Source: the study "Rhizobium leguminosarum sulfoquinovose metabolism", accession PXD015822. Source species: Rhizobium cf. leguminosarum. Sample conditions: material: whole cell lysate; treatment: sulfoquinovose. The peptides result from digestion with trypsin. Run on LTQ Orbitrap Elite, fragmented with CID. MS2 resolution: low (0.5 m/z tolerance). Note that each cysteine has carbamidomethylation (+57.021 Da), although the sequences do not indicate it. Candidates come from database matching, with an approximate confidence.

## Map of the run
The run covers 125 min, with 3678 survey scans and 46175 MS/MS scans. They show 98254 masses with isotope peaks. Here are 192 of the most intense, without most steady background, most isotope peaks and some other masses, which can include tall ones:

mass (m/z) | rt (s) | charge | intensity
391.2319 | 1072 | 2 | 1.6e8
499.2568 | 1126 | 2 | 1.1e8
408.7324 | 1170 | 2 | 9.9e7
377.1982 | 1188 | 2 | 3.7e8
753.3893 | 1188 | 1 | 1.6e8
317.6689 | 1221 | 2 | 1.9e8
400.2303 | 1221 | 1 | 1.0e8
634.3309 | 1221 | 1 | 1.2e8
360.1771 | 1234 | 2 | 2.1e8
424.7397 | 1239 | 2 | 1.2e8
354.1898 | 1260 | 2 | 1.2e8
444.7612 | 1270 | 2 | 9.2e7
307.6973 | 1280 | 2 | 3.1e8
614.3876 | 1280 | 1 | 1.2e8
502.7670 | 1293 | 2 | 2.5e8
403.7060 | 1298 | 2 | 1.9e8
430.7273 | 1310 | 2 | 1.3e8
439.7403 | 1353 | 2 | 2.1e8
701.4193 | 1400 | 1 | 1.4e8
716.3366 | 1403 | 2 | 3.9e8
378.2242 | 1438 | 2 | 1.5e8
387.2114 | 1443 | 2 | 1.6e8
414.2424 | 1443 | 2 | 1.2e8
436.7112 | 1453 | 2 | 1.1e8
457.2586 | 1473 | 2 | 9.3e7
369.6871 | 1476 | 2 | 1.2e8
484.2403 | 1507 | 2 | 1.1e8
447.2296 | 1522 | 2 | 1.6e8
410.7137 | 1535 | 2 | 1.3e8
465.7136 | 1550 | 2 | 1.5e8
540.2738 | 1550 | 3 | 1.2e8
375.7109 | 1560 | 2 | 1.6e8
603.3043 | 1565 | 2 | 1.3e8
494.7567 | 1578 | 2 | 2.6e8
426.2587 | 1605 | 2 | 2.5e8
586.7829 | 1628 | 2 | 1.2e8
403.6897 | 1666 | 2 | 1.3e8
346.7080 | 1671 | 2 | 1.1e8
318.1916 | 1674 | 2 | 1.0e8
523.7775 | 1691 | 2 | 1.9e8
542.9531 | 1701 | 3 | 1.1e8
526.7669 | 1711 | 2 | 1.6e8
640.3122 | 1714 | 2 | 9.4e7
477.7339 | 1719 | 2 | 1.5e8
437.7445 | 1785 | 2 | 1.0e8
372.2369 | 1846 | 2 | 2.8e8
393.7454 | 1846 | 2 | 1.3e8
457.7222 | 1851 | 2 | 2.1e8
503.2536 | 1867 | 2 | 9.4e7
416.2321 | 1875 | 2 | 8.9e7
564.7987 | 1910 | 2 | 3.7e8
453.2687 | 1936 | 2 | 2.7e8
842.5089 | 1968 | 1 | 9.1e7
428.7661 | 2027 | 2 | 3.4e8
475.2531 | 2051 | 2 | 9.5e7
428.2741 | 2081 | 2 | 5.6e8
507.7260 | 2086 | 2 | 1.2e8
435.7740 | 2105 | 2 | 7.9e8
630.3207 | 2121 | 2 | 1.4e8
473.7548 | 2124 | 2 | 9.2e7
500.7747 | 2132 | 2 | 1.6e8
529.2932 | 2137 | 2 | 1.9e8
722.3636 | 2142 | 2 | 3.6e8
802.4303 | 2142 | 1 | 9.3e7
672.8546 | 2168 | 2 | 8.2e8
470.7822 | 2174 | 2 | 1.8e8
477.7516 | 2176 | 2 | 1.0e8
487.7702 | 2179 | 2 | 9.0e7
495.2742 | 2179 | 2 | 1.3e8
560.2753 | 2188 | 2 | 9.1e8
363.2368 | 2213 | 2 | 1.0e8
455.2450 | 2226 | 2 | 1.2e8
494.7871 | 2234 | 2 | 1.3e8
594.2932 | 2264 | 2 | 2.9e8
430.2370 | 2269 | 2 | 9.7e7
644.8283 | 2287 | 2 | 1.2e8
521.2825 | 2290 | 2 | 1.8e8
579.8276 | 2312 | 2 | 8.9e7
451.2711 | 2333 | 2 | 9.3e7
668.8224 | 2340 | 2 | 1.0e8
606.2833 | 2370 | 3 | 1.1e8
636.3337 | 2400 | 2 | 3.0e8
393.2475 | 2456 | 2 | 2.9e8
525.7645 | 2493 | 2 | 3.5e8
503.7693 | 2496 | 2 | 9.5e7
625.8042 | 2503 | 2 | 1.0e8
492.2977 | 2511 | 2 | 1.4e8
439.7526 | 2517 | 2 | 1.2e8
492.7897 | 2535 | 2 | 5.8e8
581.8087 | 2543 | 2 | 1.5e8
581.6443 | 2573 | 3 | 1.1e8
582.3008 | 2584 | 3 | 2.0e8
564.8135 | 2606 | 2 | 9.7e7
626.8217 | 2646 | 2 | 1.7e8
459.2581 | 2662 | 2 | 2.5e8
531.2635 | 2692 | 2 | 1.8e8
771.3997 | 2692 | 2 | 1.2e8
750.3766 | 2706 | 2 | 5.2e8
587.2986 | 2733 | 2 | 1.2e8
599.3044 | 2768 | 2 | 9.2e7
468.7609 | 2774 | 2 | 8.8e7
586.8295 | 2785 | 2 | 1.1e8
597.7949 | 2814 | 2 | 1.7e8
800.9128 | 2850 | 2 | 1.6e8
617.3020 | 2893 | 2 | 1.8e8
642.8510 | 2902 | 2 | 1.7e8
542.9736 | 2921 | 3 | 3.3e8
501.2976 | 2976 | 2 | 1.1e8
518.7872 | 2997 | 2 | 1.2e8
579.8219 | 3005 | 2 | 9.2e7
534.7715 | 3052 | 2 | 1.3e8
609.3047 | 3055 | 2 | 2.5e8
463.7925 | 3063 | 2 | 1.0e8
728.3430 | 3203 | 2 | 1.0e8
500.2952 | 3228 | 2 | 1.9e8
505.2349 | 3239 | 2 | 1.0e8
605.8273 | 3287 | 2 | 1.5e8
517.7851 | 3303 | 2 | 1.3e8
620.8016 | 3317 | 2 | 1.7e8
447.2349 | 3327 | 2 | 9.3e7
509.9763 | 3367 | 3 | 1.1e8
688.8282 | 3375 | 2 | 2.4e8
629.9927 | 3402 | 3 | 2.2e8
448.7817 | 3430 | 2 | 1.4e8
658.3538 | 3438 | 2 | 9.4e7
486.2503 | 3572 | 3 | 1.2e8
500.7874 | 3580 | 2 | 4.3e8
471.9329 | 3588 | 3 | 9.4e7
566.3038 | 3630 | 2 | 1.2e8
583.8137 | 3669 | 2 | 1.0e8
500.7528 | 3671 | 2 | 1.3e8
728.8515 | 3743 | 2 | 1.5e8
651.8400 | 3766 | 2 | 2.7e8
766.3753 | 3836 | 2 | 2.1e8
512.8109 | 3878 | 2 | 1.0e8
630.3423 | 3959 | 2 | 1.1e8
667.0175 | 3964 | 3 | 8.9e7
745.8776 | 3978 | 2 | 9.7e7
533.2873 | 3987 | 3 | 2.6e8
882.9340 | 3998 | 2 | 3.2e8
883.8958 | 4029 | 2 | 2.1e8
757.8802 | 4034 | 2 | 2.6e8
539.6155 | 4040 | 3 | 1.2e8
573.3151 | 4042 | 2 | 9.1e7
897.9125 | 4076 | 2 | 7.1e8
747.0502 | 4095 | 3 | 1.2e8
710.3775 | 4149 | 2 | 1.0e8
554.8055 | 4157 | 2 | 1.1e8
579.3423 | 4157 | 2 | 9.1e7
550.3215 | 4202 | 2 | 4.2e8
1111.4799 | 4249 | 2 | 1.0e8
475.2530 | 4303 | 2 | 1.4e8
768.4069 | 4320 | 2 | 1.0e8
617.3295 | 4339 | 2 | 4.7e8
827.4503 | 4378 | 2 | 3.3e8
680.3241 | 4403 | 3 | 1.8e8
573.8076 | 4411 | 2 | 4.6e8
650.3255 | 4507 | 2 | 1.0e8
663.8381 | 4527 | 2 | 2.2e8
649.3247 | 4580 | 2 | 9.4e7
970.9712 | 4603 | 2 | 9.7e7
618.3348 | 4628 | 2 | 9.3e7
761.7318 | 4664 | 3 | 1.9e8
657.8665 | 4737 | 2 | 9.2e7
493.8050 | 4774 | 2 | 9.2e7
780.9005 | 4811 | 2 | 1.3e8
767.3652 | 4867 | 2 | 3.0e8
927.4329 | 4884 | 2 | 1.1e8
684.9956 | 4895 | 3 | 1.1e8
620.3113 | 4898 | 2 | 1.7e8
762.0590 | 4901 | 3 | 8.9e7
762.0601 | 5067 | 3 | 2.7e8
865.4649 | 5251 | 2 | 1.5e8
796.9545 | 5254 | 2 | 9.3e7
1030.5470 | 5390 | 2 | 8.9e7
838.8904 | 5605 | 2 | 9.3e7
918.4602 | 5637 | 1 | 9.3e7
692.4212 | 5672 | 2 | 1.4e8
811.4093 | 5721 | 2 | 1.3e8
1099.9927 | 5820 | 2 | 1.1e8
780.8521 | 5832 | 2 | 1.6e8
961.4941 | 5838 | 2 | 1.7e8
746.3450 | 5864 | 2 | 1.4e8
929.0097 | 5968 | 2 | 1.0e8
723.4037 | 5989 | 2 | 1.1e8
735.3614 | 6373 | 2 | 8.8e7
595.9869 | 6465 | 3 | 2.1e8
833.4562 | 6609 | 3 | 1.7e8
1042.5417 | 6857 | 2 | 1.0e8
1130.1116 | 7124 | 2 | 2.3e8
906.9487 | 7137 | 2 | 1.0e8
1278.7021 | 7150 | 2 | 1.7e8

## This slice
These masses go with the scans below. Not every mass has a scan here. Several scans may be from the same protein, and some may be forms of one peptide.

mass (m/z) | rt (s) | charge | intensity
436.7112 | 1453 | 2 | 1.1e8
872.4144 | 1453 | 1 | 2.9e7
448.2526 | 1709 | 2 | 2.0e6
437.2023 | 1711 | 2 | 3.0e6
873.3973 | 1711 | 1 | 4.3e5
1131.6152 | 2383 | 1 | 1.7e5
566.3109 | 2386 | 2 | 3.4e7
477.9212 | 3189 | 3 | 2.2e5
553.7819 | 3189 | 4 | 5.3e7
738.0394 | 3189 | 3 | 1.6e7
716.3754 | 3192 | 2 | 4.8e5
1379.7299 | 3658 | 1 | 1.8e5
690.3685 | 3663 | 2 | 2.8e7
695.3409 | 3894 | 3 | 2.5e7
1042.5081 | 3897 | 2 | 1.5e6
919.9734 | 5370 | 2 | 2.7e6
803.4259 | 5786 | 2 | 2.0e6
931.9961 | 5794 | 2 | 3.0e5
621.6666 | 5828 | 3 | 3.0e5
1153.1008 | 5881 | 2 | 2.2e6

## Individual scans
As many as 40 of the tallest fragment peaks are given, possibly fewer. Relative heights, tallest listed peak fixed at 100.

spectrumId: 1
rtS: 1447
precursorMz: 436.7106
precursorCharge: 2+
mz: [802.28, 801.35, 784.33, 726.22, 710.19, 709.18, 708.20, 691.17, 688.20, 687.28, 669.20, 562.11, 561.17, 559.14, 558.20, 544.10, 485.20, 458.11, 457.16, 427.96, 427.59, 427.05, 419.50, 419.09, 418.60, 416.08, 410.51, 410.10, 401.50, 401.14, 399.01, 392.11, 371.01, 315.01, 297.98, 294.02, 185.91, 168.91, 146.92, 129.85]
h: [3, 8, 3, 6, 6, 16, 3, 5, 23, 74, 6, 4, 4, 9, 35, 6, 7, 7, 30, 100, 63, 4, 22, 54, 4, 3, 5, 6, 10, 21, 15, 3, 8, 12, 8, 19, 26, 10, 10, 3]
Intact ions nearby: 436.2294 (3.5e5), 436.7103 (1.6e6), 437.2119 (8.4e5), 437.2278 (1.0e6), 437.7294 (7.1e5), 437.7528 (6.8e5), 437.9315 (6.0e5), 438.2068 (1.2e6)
Fragment matches: y1-NH3+ = 129.85, y1+ = 146.92, b2-NH3+ = 168.91, b2+ = 185.91, y2+ = 294.02, b3-NH3+ = 297.98, b3+ = 315.01, b4-NH3+ = 399.01, y6++ = 401.14, b4+ = 416.08, p-H2O++ = 427.96, y3+ = 457.16, y3+ isotope = 458.11, y4+ = 558.20, y4+ isotope = 559.14, b5-H2O+ = 561.17, b5-NH3+ = 562.11, y5-H2O+ = 669.20, y5+ = 687.28, y5+ isotope = 688.20, b6-H2O+ = 708.20, b6-NH3+ = 709.18, b6-NH3+ isotope = 710.19, b6+ = 726.22, y6-NH3+ = 784.33, y6+ = 801.35, y6+ isotope = 802.28
Suggested sequence: ANETYFK - very strong, 99%

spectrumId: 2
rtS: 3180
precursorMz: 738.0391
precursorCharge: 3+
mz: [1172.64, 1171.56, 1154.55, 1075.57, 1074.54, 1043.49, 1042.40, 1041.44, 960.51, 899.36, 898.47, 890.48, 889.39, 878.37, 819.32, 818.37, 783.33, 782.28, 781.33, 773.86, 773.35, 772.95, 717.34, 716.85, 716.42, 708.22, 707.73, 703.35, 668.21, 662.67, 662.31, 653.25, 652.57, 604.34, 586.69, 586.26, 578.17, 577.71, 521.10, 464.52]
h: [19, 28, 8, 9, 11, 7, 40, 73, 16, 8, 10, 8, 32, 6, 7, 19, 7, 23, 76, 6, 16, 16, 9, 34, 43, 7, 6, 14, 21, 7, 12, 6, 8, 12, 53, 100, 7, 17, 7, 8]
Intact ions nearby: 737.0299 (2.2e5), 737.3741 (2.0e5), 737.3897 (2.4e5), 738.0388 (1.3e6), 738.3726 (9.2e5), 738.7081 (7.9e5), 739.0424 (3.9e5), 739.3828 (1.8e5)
Fragment matches: b9++ = 521.10, y11++ = 586.26, y5+ = 604.34, y17+++ = 652.57, b12-H2O++ = 653.25, b12++ = 662.31, b6+ = 668.21, y6+ = 703.35, y13++ = 716.42, y14++ = 772.95, b7+ = 781.33, b7+ isotope = 782.28, y7+ = 818.37, y7+ isotope = 819.32, b8+ = 878.37, y8+ = 889.39, y8+ isotope = 890.48, y16++ = 898.47, y9+ = 960.51, b9+ = 1041.44, b9+ isotope = 1042.40, y10+ = 1074.54, y10+ isotope = 1075.57, y11-NH3+ = 1154.55, y11+ = 1171.56, y11+ isotope = 1172.64
Suggested sequence: AGECHLIPYPNAADVSELKK - very strong, 99%

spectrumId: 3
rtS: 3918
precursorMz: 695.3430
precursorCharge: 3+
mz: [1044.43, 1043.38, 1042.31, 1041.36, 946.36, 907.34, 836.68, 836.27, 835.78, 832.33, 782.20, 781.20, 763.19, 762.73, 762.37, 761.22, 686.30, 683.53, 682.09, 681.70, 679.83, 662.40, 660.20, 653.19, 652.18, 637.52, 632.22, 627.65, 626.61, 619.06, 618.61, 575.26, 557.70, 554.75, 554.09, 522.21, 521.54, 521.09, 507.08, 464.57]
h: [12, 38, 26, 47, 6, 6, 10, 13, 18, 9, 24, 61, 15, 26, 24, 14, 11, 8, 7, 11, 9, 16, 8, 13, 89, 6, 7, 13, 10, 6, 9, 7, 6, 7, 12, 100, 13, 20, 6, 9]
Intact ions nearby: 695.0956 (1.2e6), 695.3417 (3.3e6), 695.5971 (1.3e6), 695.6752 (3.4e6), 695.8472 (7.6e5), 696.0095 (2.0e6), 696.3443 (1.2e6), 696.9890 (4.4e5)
Relative to scan 2, this peptide measures about 128.09 Da lighter. Shared peaks include scan 2's b7+, b9+, b9++ and b12++. Moved by the same mass: that scan's y6+ to 575.26 (y5+ here), y8+ to 761.22 (y7+ here), y9+ to 832.33 (y8+ here), y10+ to 946.36 (y9+ here), y11+ to 1043.38 (y10+ here).
Fragment matches: b9++ = 521.09, y10++ = 522.21, y5+ = 575.26, b11++ = 626.61, y12++ = 652.18, b12++ = 662.40, y7+ = 761.22, b7+ = 781.20, b7+ isotope = 782.20, y8+ = 832.33, y9+ = 946.36, b9+ = 1041.36, b9+ isotope = 1042.31, y10+ = 1043.38, y10+ isotope = 1044.43
Suggested sequence: AGECHLIPYPNAADVSELK - strong, 90%

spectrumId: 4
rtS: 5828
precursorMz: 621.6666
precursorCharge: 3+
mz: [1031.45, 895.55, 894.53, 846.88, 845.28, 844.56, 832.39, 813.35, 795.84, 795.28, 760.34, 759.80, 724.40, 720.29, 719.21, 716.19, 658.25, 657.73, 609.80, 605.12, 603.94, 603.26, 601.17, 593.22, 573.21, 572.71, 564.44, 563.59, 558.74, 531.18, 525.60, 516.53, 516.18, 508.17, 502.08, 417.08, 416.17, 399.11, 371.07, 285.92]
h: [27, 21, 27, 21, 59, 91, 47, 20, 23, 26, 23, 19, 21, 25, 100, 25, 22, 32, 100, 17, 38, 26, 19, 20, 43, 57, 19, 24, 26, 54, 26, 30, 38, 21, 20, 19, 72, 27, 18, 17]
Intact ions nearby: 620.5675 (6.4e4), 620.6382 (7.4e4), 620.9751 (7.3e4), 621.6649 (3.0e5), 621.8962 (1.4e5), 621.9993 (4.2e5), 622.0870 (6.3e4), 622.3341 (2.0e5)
Fragment matches: b3+ = 371.07, y4+ = 416.17, y4+ isotope = 417.08, b9++ = 516.18, y10++ = 525.60, y5+ = 531.18, b10++ = 572.71, b5+ = 601.17, b12-H2O++ = 657.73, y7+ = 719.21, y7+ isotope = 720.29, b13++ = 724.40, b14++ = 760.34, b15++ = 795.84, b7+ = 813.35, y8+ = 832.39, b16++ = 845.28, b9+ = 1031.45
Suggested sequence: EKIDDLVFAITSDAAVR - very strong, 99%

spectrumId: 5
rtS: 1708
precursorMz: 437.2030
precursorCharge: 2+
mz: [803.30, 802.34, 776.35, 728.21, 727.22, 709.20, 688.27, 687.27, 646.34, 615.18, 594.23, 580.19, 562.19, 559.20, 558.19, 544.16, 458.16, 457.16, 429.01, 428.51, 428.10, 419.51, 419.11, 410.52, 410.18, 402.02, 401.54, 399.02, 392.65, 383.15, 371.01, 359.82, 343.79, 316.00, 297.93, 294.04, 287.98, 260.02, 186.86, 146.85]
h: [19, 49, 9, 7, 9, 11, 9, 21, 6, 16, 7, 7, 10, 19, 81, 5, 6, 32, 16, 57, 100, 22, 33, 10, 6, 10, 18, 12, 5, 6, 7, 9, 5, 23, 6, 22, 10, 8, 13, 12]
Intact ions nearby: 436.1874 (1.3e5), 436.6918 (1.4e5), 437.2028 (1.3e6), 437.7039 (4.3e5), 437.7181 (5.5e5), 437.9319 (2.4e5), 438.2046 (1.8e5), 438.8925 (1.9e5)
Compared with scan 1, this peptide measures about 0.98 Da heavier. Recurring here: scan 1's y2+, y3+, y4+, y5+ and y6++.
Fragment matches: b2+ = 186.86, a3+ = 287.98, y2+ = 294.04, b3-H2O+ = 297.93, b3+ = 316.00, y6-H2O++ = 392.65, b4-H2O+ = 399.02, y6++ = 401.54, p-H2O++ = 428.10, y3+ = 457.16, y3+ isotope = 458.16, y4+ = 558.19, y4+ isotope = 559.20, b5-H2O+ = 562.19, b5+ = 580.19, y5+ = 687.27, y5+ isotope = 688.27, b6-H2O+ = 709.20, b6+ = 727.22, y6+ = 802.34, y6+ isotope = 803.30
Suggested sequence: AN[Deamidated]ETYFK - very strong, 99%

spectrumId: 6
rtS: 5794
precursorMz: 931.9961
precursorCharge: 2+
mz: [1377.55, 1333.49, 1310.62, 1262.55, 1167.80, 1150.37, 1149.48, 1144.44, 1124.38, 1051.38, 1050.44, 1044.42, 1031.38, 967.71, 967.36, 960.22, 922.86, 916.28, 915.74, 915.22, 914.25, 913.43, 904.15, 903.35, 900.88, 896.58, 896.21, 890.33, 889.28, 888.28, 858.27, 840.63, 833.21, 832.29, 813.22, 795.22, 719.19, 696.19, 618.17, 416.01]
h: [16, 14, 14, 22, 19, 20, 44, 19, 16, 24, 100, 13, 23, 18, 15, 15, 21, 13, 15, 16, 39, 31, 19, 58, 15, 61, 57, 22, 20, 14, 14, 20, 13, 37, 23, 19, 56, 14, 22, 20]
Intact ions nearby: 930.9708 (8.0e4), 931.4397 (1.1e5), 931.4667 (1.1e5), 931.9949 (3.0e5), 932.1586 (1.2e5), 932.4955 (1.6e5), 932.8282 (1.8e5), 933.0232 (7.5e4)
Same neutral mass as scan 4, at another charge. Shared peaks include that scan's b7+, b9+, y4+, y7+ and y8+.
Fragment matches: y4+ = 416.01, y6+ = 618.17, b6-H2O+ = 696.19, y7+ = 719.19, b7-H2O+ or b15++ = 795.22, b7+ = 813.22, y8+ = 832.29, y8+ isotope = 833.21, y9+ = 903.35, y9+ isotope = 904.15, p-H2O++ = 922.86, b8+ = 960.22, b9+ = 1031.38, y10+ = 1050.44, y10+ isotope = 1051.38, b10+ = 1144.44, y11+ = 1149.48, y11+ isotope = 1150.37, y12+ = 1262.55, y13+ = 1377.55
Suggested sequence: EKIDDLVFAITSDAAVR - very strong, 99%

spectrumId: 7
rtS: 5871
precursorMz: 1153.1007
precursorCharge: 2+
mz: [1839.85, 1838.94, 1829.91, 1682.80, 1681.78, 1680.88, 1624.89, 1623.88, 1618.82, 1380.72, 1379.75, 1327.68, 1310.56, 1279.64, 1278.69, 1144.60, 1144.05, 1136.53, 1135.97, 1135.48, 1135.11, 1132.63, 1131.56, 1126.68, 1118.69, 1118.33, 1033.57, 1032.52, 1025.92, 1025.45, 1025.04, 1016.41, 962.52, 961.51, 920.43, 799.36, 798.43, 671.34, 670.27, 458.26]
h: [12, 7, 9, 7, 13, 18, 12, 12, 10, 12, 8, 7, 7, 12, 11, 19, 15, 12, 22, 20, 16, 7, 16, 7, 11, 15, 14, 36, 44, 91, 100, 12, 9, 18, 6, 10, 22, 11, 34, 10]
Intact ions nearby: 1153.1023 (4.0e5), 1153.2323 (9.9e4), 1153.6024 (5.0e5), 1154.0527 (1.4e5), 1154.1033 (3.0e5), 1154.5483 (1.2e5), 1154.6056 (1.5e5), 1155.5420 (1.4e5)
Fragment matches: y4+ = 458.26, y6+ = 670.27, y6+ isotope = 671.34, y7+ = 798.43, y7+ isotope = 799.36, y17++ = 920.43, y8+ = 961.51, y8+ isotope = 962.52, y19++ = 1025.04, y9+ = 1032.52, y9+ isotope = 1033.57, y10+ = 1131.56, y10+ isotope = 1132.63, p-H2O++ = 1144.05, y11+ = 1278.69, b13-NH3+ = 1327.68, y12+ = 1379.75, b15-NH3+ = 1618.82, y14+ = 1623.88, y14+ isotope = 1624.89, y15+ = 1680.88, y15+ isotope = 1681.78, b17-H2O+ = 1829.91, y17+ = 1838.94
Suggested sequence: QQPLGTGPFTFVAYQPDAVIR - very strong, 99%

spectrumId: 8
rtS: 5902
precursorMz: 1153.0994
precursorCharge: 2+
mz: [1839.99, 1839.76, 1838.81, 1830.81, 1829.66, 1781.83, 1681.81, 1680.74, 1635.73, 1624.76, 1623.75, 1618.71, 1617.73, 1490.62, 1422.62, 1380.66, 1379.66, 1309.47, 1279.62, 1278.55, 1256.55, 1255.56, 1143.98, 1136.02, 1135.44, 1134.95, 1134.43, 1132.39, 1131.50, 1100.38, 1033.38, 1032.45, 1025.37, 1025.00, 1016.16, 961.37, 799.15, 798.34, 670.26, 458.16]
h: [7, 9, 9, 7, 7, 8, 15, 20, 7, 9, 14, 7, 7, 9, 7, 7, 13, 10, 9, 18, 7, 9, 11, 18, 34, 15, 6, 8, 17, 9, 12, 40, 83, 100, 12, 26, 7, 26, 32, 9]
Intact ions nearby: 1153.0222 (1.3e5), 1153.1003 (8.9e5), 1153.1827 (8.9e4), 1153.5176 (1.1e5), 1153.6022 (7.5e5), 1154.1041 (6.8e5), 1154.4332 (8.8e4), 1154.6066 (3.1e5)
The same precursor as scan 7. Recurring here: scan 7's y9+, y10+, y11+, y12+, y14+, y15+, y17+ and y19++.
Fragment matches: y4+ = 458.16, y6+ = 670.26, y7+ = 798.34, y7+ isotope = 799.15, y8+ = 961.37, y19-H2O++ = 1016.16, y19++ = 1025.00, y9+ = 1032.45, y9+ isotope = 1033.38, y10+ = 1131.50, y10+ isotope = 1132.39, p-H2O++ = 1143.98, b12-H2O+ = 1255.56, y11+ = 1278.55, y11+ isotope = 1279.62, y12+ = 1379.66, y12+ isotope = 1380.66, b14-NH3+ = 1490.62, b15-H2O+ = 1617.73, y14+ = 1623.75, y14+ isotope = 1624.76, b15+ = 1635.73, y15+ = 1680.74, y15+ isotope = 1681.81, y16+ = 1781.83, b17-H2O+ = 1829.66, y17+ = 1838.81, y17+ isotope = 1839.76
Suggested sequence: QQPLGTGPFTFVAYQPDAVIR - very strong, 99%

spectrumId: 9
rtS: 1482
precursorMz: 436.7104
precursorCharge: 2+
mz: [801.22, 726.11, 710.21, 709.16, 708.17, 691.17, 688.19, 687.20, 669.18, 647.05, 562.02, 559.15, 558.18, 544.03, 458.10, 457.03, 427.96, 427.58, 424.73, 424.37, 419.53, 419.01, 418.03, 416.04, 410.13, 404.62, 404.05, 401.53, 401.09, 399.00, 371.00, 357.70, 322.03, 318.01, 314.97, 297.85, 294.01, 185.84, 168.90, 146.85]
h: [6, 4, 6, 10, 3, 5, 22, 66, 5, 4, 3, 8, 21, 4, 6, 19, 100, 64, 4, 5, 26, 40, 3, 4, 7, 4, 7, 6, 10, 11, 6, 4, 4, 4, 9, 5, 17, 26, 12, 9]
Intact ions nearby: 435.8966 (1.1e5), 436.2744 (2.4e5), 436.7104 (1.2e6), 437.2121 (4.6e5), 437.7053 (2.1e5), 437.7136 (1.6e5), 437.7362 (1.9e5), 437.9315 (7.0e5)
The same precursor as scan 1. The peaks in common include scan 1's b6+, y1+, y2+, y3+, y4+, y5+, y6+ and y6++.
Fragment matches: y1+ = 146.85, b2-NH3+ = 168.90, b2+ = 185.84, y2+ = 294.01, b3+ = 314.97, b4-NH3+ = 399.00, y6++ = 401.09, b4+ = 416.04, p-H2O++ = 427.96, y3+ = 457.03, y3+ isotope = 458.10, y4+ = 558.18, y4+ isotope = 559.15, b5-NH3+ = 562.02, y5-H2O+ = 669.18, y5+ = 687.20, y5+ isotope = 688.19, b6-H2O+ = 708.17, b6-NH3+ = 709.16, b6-NH3+ isotope = 710.21, b6+ = 726.11, y6+ = 801.22
Suggested sequence: ANETYFK - very strong, 99%

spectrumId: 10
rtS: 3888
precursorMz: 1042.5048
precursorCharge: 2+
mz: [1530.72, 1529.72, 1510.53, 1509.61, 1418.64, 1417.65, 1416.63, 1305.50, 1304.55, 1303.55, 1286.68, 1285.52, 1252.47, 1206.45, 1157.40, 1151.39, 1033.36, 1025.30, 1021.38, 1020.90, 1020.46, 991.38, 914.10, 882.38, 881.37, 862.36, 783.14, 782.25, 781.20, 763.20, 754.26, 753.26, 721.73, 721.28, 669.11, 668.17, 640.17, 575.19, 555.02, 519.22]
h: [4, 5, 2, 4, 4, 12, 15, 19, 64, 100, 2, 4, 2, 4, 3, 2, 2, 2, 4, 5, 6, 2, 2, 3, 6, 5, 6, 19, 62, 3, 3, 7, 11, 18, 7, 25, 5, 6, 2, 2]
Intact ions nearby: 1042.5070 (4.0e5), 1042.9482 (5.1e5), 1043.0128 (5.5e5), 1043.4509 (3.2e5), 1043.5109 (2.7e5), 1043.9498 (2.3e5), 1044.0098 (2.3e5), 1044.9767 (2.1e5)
Compared with scan 2, the neutral mass is about 128.10 Da lighter. Shared peaks include that scan's b6+ and b7+. Moved by the same mass: scan 2's y6+ to 575.19 (y5+ here).
Fragment matches: b5+ = 555.02, y5+ = 575.19, a6+ = 640.17, b6+ = 668.17, b6+ isotope = 669.11, a7+ = 753.26, b7-H2O+ = 763.20, b7+ = 781.20, b7+ isotope = 782.25, y16++ = 914.10, p-H2O++ = 1033.36, y11+ = 1206.45, b11+ = 1252.47, y12-H2O+ = 1285.52, y12-H2O+ isotope = 1286.68, y12+ = 1303.55, y12+ isotope = 1304.55, y13+ = 1416.63, y13+ isotope = 1417.65, b14+ = 1509.61, b14+ isotope = 1510.53, y14+ = 1529.72, y14+ isotope = 1530.72
Suggested sequence: AGECHLIPYPNAADVSELK - strong, 90%

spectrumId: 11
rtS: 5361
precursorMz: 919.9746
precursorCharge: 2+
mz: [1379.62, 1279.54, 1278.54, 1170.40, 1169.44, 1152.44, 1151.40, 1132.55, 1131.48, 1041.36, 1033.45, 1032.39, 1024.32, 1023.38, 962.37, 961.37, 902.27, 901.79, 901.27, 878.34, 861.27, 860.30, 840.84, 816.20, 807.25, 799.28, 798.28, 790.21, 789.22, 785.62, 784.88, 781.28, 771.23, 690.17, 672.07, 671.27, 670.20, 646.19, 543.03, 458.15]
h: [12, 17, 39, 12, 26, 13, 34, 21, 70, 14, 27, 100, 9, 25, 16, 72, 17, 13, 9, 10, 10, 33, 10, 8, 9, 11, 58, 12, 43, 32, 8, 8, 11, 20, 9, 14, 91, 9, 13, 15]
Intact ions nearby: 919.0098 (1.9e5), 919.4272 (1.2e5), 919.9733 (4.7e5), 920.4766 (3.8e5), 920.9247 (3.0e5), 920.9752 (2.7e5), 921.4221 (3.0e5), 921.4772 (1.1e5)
Against scan 8, this peptide measures about 466.25 Da lighter. The peaks in common include scan 8's y4+, y6+, y7+, y8+, y9+, y10+, y11+ and y12+. Shifted by that mass: scan 8's b15+ to 1169.44 (b11+ here).
Fragment matches: y4+ = 458.15, b6-H2O+ = 543.03, y6+ = 670.20, y6+ isotope = 671.27, b7-H2O+ = 690.17, y7-NH3+ = 781.28, b8-H2O+ = 789.22, b8-H2O+ isotope = 790.21, y7+ = 798.28, y7+ isotope = 799.28, b8+ = 807.25, y15++ = 840.84, b9-H2O+ = 860.30, b9-H2O+ isotope = 861.27, b9+ = 878.34, y8+ = 961.37, y8+ isotope = 962.37, b10-H2O+ = 1023.38, b10-H2O+ isotope = 1024.32, y9+ = 1032.39, y9+ isotope = 1033.45, b10+ = 1041.36, y10+ = 1131.48, y10+ isotope = 1132.55, b11-H2O+ = 1151.40, b11+ = 1169.44, b11+ isotope = 1170.40, y11+ = 1278.54, y11+ isotope = 1279.54, y12+ = 1379.62
Suggested sequence: GTGPFTFVAYQPDAVIR - very strong, 99%

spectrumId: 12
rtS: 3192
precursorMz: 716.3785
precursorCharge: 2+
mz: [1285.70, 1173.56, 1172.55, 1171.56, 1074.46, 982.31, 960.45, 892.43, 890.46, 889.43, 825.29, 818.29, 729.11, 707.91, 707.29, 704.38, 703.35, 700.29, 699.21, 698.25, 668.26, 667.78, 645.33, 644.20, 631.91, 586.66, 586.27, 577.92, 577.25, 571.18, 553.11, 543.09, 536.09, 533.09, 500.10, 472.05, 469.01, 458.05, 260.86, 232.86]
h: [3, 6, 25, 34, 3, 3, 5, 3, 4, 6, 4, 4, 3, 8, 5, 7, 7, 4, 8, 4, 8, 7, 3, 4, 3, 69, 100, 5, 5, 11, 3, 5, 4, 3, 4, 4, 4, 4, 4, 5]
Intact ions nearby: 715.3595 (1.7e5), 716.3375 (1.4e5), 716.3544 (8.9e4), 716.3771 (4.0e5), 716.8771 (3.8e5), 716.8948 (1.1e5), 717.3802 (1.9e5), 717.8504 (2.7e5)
Against scan 2, the neutral mass is about 780.35 Da lighter. Recurring here: scan 2's y6+, y7+, y8+, y9+, y10+, y11+ and y11++.
Fragment matches: b5+ = 543.09, y11-H2O++ = 577.25, y11++ = 586.66, y12++ = 668.26, y6+ = 703.35, p-H2O++ = 707.29, b7+ = 729.11, y7+ = 818.29, y8+ = 889.43, y8+ isotope = 890.46, y9+ = 960.45, y10+ = 1074.46, y11+ = 1171.56, y11+ isotope = 1172.55, b12+ = 1285.70
Suggested sequence: PYPNAADVSELKK - very strong, 99%

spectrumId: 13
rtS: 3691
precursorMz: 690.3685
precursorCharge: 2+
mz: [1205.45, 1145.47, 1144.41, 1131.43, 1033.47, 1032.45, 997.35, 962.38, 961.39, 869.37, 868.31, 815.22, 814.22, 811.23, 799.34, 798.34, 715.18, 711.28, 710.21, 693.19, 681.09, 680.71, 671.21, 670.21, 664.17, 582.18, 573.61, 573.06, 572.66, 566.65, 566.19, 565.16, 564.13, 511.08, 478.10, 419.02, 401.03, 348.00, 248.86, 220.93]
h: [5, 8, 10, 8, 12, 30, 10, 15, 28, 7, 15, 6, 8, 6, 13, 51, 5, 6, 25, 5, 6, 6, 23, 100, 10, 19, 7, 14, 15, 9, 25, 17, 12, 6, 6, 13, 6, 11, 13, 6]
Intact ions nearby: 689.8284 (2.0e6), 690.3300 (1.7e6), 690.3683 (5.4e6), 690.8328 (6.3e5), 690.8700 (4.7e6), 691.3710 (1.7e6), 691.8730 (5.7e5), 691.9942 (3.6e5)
Compared with scan 11, the neutral mass is about 459.21 Da lighter. The peaks in common include that scan's y6+, y7+, y8+, y9+ and y10+. Moved by the same mass: that scan's b8+ to 348.00 (b3+ here), b9+ to 419.02 (b4+ here), b10+ to 582.18 (b5+ here), b11+ to 710.21 (b6+ here).
Fragment matches: a2+ = 220.93, b2+ = 248.86, b3+ = 348.00, b4-H2O+ = 401.03, b4+ = 419.02, b5-H2O+ = 564.13, y10++ = 566.19, y5+ = 573.06, b5+ = 582.18, y6+ = 670.21, y6+ isotope = 671.21, p-H2O++ = 681.09, b6-NH3+ = 693.19, b6+ = 710.21, b6+ isotope = 711.28, y7+ = 798.34, y7+ isotope = 799.34, y8+ = 961.39, y8+ isotope = 962.38, y9+ = 1032.45, y9+ isotope = 1033.47, y10+ = 1131.43, b11+ = 1205.45
Suggested sequence: TFVAYQPDAVIR - very strong, 99%

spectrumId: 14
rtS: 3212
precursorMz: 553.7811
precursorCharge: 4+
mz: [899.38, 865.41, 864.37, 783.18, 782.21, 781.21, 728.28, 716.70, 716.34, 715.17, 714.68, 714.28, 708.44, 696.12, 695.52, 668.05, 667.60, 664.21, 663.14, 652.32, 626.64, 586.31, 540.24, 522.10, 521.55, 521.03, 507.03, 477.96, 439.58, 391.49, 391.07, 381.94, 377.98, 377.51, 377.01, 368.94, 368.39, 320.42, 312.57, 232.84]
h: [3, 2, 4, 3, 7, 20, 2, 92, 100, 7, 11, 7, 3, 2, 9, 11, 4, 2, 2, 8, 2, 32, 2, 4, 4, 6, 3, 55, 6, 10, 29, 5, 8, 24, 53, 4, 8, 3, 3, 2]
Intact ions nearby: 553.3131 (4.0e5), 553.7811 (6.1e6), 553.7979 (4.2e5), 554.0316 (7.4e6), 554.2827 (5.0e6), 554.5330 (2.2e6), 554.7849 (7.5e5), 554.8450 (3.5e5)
Same neutral mass as scan 2, in a different charge state. Shared peaks include that scan's b7+, y11++, y13++ and y17+++.
Fragment matches: y11+++ or b7++ = 391.49, y13+++ = 477.96, y11++ = 586.31, y17+++ = 652.32, y12++ = 668.05, y18+++ = 695.52, y19+++ = 714.68, y13++ = 716.34, b7+ = 781.21, b7+ isotope = 782.21
Suggested sequence: AGECHLIPYPNAADVSELKK - strong, 90%

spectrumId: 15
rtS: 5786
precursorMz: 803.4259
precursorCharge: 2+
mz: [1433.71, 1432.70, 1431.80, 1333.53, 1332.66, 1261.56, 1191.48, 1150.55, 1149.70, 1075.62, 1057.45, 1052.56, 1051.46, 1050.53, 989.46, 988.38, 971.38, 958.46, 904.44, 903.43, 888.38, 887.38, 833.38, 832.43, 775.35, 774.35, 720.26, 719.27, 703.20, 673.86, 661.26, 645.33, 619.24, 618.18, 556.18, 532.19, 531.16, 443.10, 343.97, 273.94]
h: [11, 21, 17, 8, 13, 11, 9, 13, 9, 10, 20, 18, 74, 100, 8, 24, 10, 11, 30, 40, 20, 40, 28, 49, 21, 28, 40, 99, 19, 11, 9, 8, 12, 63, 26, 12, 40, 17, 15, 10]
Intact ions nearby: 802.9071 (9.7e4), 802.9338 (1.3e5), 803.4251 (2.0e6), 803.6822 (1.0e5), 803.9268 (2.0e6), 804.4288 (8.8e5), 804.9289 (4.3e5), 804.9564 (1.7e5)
Compared with scan 6, this peptide measures about 257.14 Da lighter. Shared peaks include that scan's y6+, y7+, y8+, y9+, y10+ and y11+. Shifted by that mass: that scan's b7+ to 556.18 (b5+ here), b8+ to 703.20 (b6+ here), b9+ to 774.35 (b7+ here), b10+ to 887.38 (b8+ here).
Fragment matches: y2+ = 273.94, b3+ = 343.97, y9-H2O++ = 443.10, y5+ = 531.16, y5+ isotope = 532.19, b5+ = 556.18, y6+ = 618.18, y6+ isotope = 619.24, b6+ = 703.20, y7+ = 719.27, y7+ isotope = 720.26, b7+ = 774.35, y8+ = 832.43, y8+ isotope = 833.38, b8+ = 887.38, b8+ isotope = 888.38, y9+ = 903.43, b9+ = 988.38, b9+ isotope = 989.46, y10+ = 1050.53, y10+ isotope = 1051.46, b10-H2O+ = 1057.45, b10+ = 1075.62, y11+ = 1149.70, b12+ = 1261.56, b13+ = 1332.66, b13+ isotope = 1333.53, b14+ = 1431.80
Suggested sequence: IDDLVFAITSDAAVR - very strong, 99%

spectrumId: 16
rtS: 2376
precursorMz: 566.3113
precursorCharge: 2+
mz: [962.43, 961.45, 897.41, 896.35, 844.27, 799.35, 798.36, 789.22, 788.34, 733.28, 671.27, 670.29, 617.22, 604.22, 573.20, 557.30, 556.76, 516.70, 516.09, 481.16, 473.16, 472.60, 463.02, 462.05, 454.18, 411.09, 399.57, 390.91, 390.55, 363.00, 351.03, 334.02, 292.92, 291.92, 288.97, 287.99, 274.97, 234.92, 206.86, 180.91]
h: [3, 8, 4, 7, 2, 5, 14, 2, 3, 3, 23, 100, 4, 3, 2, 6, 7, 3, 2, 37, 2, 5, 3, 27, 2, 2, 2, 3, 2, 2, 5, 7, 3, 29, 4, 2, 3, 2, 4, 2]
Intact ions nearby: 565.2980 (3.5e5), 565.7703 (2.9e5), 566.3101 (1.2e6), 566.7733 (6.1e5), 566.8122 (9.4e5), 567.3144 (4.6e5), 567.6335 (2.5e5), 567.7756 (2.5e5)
Relative to scan 13, this peptide measures about 248.11 Da lighter. Recurring here: scan 13's y5+, y6+, y7+ and y8+. Moved by the same mass: that scan's b5+ to 334.02 (b3+ here), b6+ to 462.05 (b4+ here).
Fragment matches: y2+ = 287.99, b3+ = 334.02, y7++ = 399.57, b4+ = 462.05, b4+ isotope = 463.02, y8++ = 481.16, y9++ = 516.70, p-H2O++ = 557.30, y5+ = 573.20, y6+ = 670.29, y6+ isotope = 671.27, y7+ = 798.36, y7+ isotope = 799.35, b8+ = 844.27, y8+ = 961.45, y8+ isotope = 962.43
Suggested sequence: VAYQPDAVIR - very strong, 99%

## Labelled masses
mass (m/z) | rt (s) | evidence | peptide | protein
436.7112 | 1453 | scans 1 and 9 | ANETYFK | ABC transporter substrate-binding protein (A0A7Y2RB59)
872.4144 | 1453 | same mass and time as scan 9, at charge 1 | ANETYFK | ABC transporter substrate-binding protein (A0A7Y2RB59)
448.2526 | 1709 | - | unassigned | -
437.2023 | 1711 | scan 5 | AN[Deamidated]ETYFK | ABC transporter substrate-binding protein (A0A7Y2RB59)
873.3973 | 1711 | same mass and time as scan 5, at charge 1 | AN[Deamidated]ETYFK | ABC transporter substrate-binding protein (A0A7Y2RB59)
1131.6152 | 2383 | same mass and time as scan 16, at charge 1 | VAYQPDAVIR | ABC transporter substrate-binding protein (A0A7Y2RB59)
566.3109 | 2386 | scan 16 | VAYQPDAVIR | ABC transporter substrate-binding protein (A0A7Y2RB59)
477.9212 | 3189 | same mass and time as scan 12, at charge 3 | PYPNAADVSELKK | ABC transporter substrate-binding protein (A0A7Y2RB59)
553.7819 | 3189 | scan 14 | AGECHLIPYPNAADVSELKK | ABC transporter substrate-binding protein (A0A7Y2RB59)
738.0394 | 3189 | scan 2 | AGECHLIPYPNAADVSELKK | ABC transporter substrate-binding protein (A0A7Y2RB59)
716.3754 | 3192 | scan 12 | PYPNAADVSELKK | ABC transporter substrate-binding protein (A0A7Y2RB59)
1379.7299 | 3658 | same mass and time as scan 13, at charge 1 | TFVAYQPDAVIR | ABC transporter substrate-binding protein (A0A7Y2RB59)
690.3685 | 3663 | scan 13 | TFVAYQPDAVIR | ABC transporter substrate-binding protein (A0A7Y2RB59)
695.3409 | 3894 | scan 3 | AGECHLIPYPNAADVSELK | ABC transporter substrate-binding protein (A0A7Y2RB59)
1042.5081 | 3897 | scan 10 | AGECHLIPYPNAADVSELK | ABC transporter substrate-binding protein (A0A7Y2RB59)
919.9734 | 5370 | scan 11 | GTGPFTFVAYQPDAVIR | ABC transporter substrate-binding protein (A0A7Y2RB59)
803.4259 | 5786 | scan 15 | IDDLVFAITSDAAVR | ABC transporter substrate-binding protein (A0A7Y2RB59)
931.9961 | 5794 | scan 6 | EKIDDLVFAITSDAAVR | ABC transporter substrate-binding protein (A0A7Y2RB59)
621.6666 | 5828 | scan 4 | EKIDDLVFAITSDAAVR | ABC transporter substrate-binding protein (A0A7Y2RB59)
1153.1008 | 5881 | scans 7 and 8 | QQPLGTGPFTFVAYQPDAVIR | ABC transporter substrate-binding protein (A0A7Y2RB59)

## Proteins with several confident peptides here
- Scans 1, 2, 3, 4, 5, 6, 7, 8, 9, 10, 11, 12, 13, 14, 15 and 16: 10 peptides of ABC transporter substrate-binding protein (HLI17_30835, A0A7Y2RB59, Rhizobium laguerreae). These scans cover residues 201-221, 224-230, 233-249 and 255-274 of its 531 residues.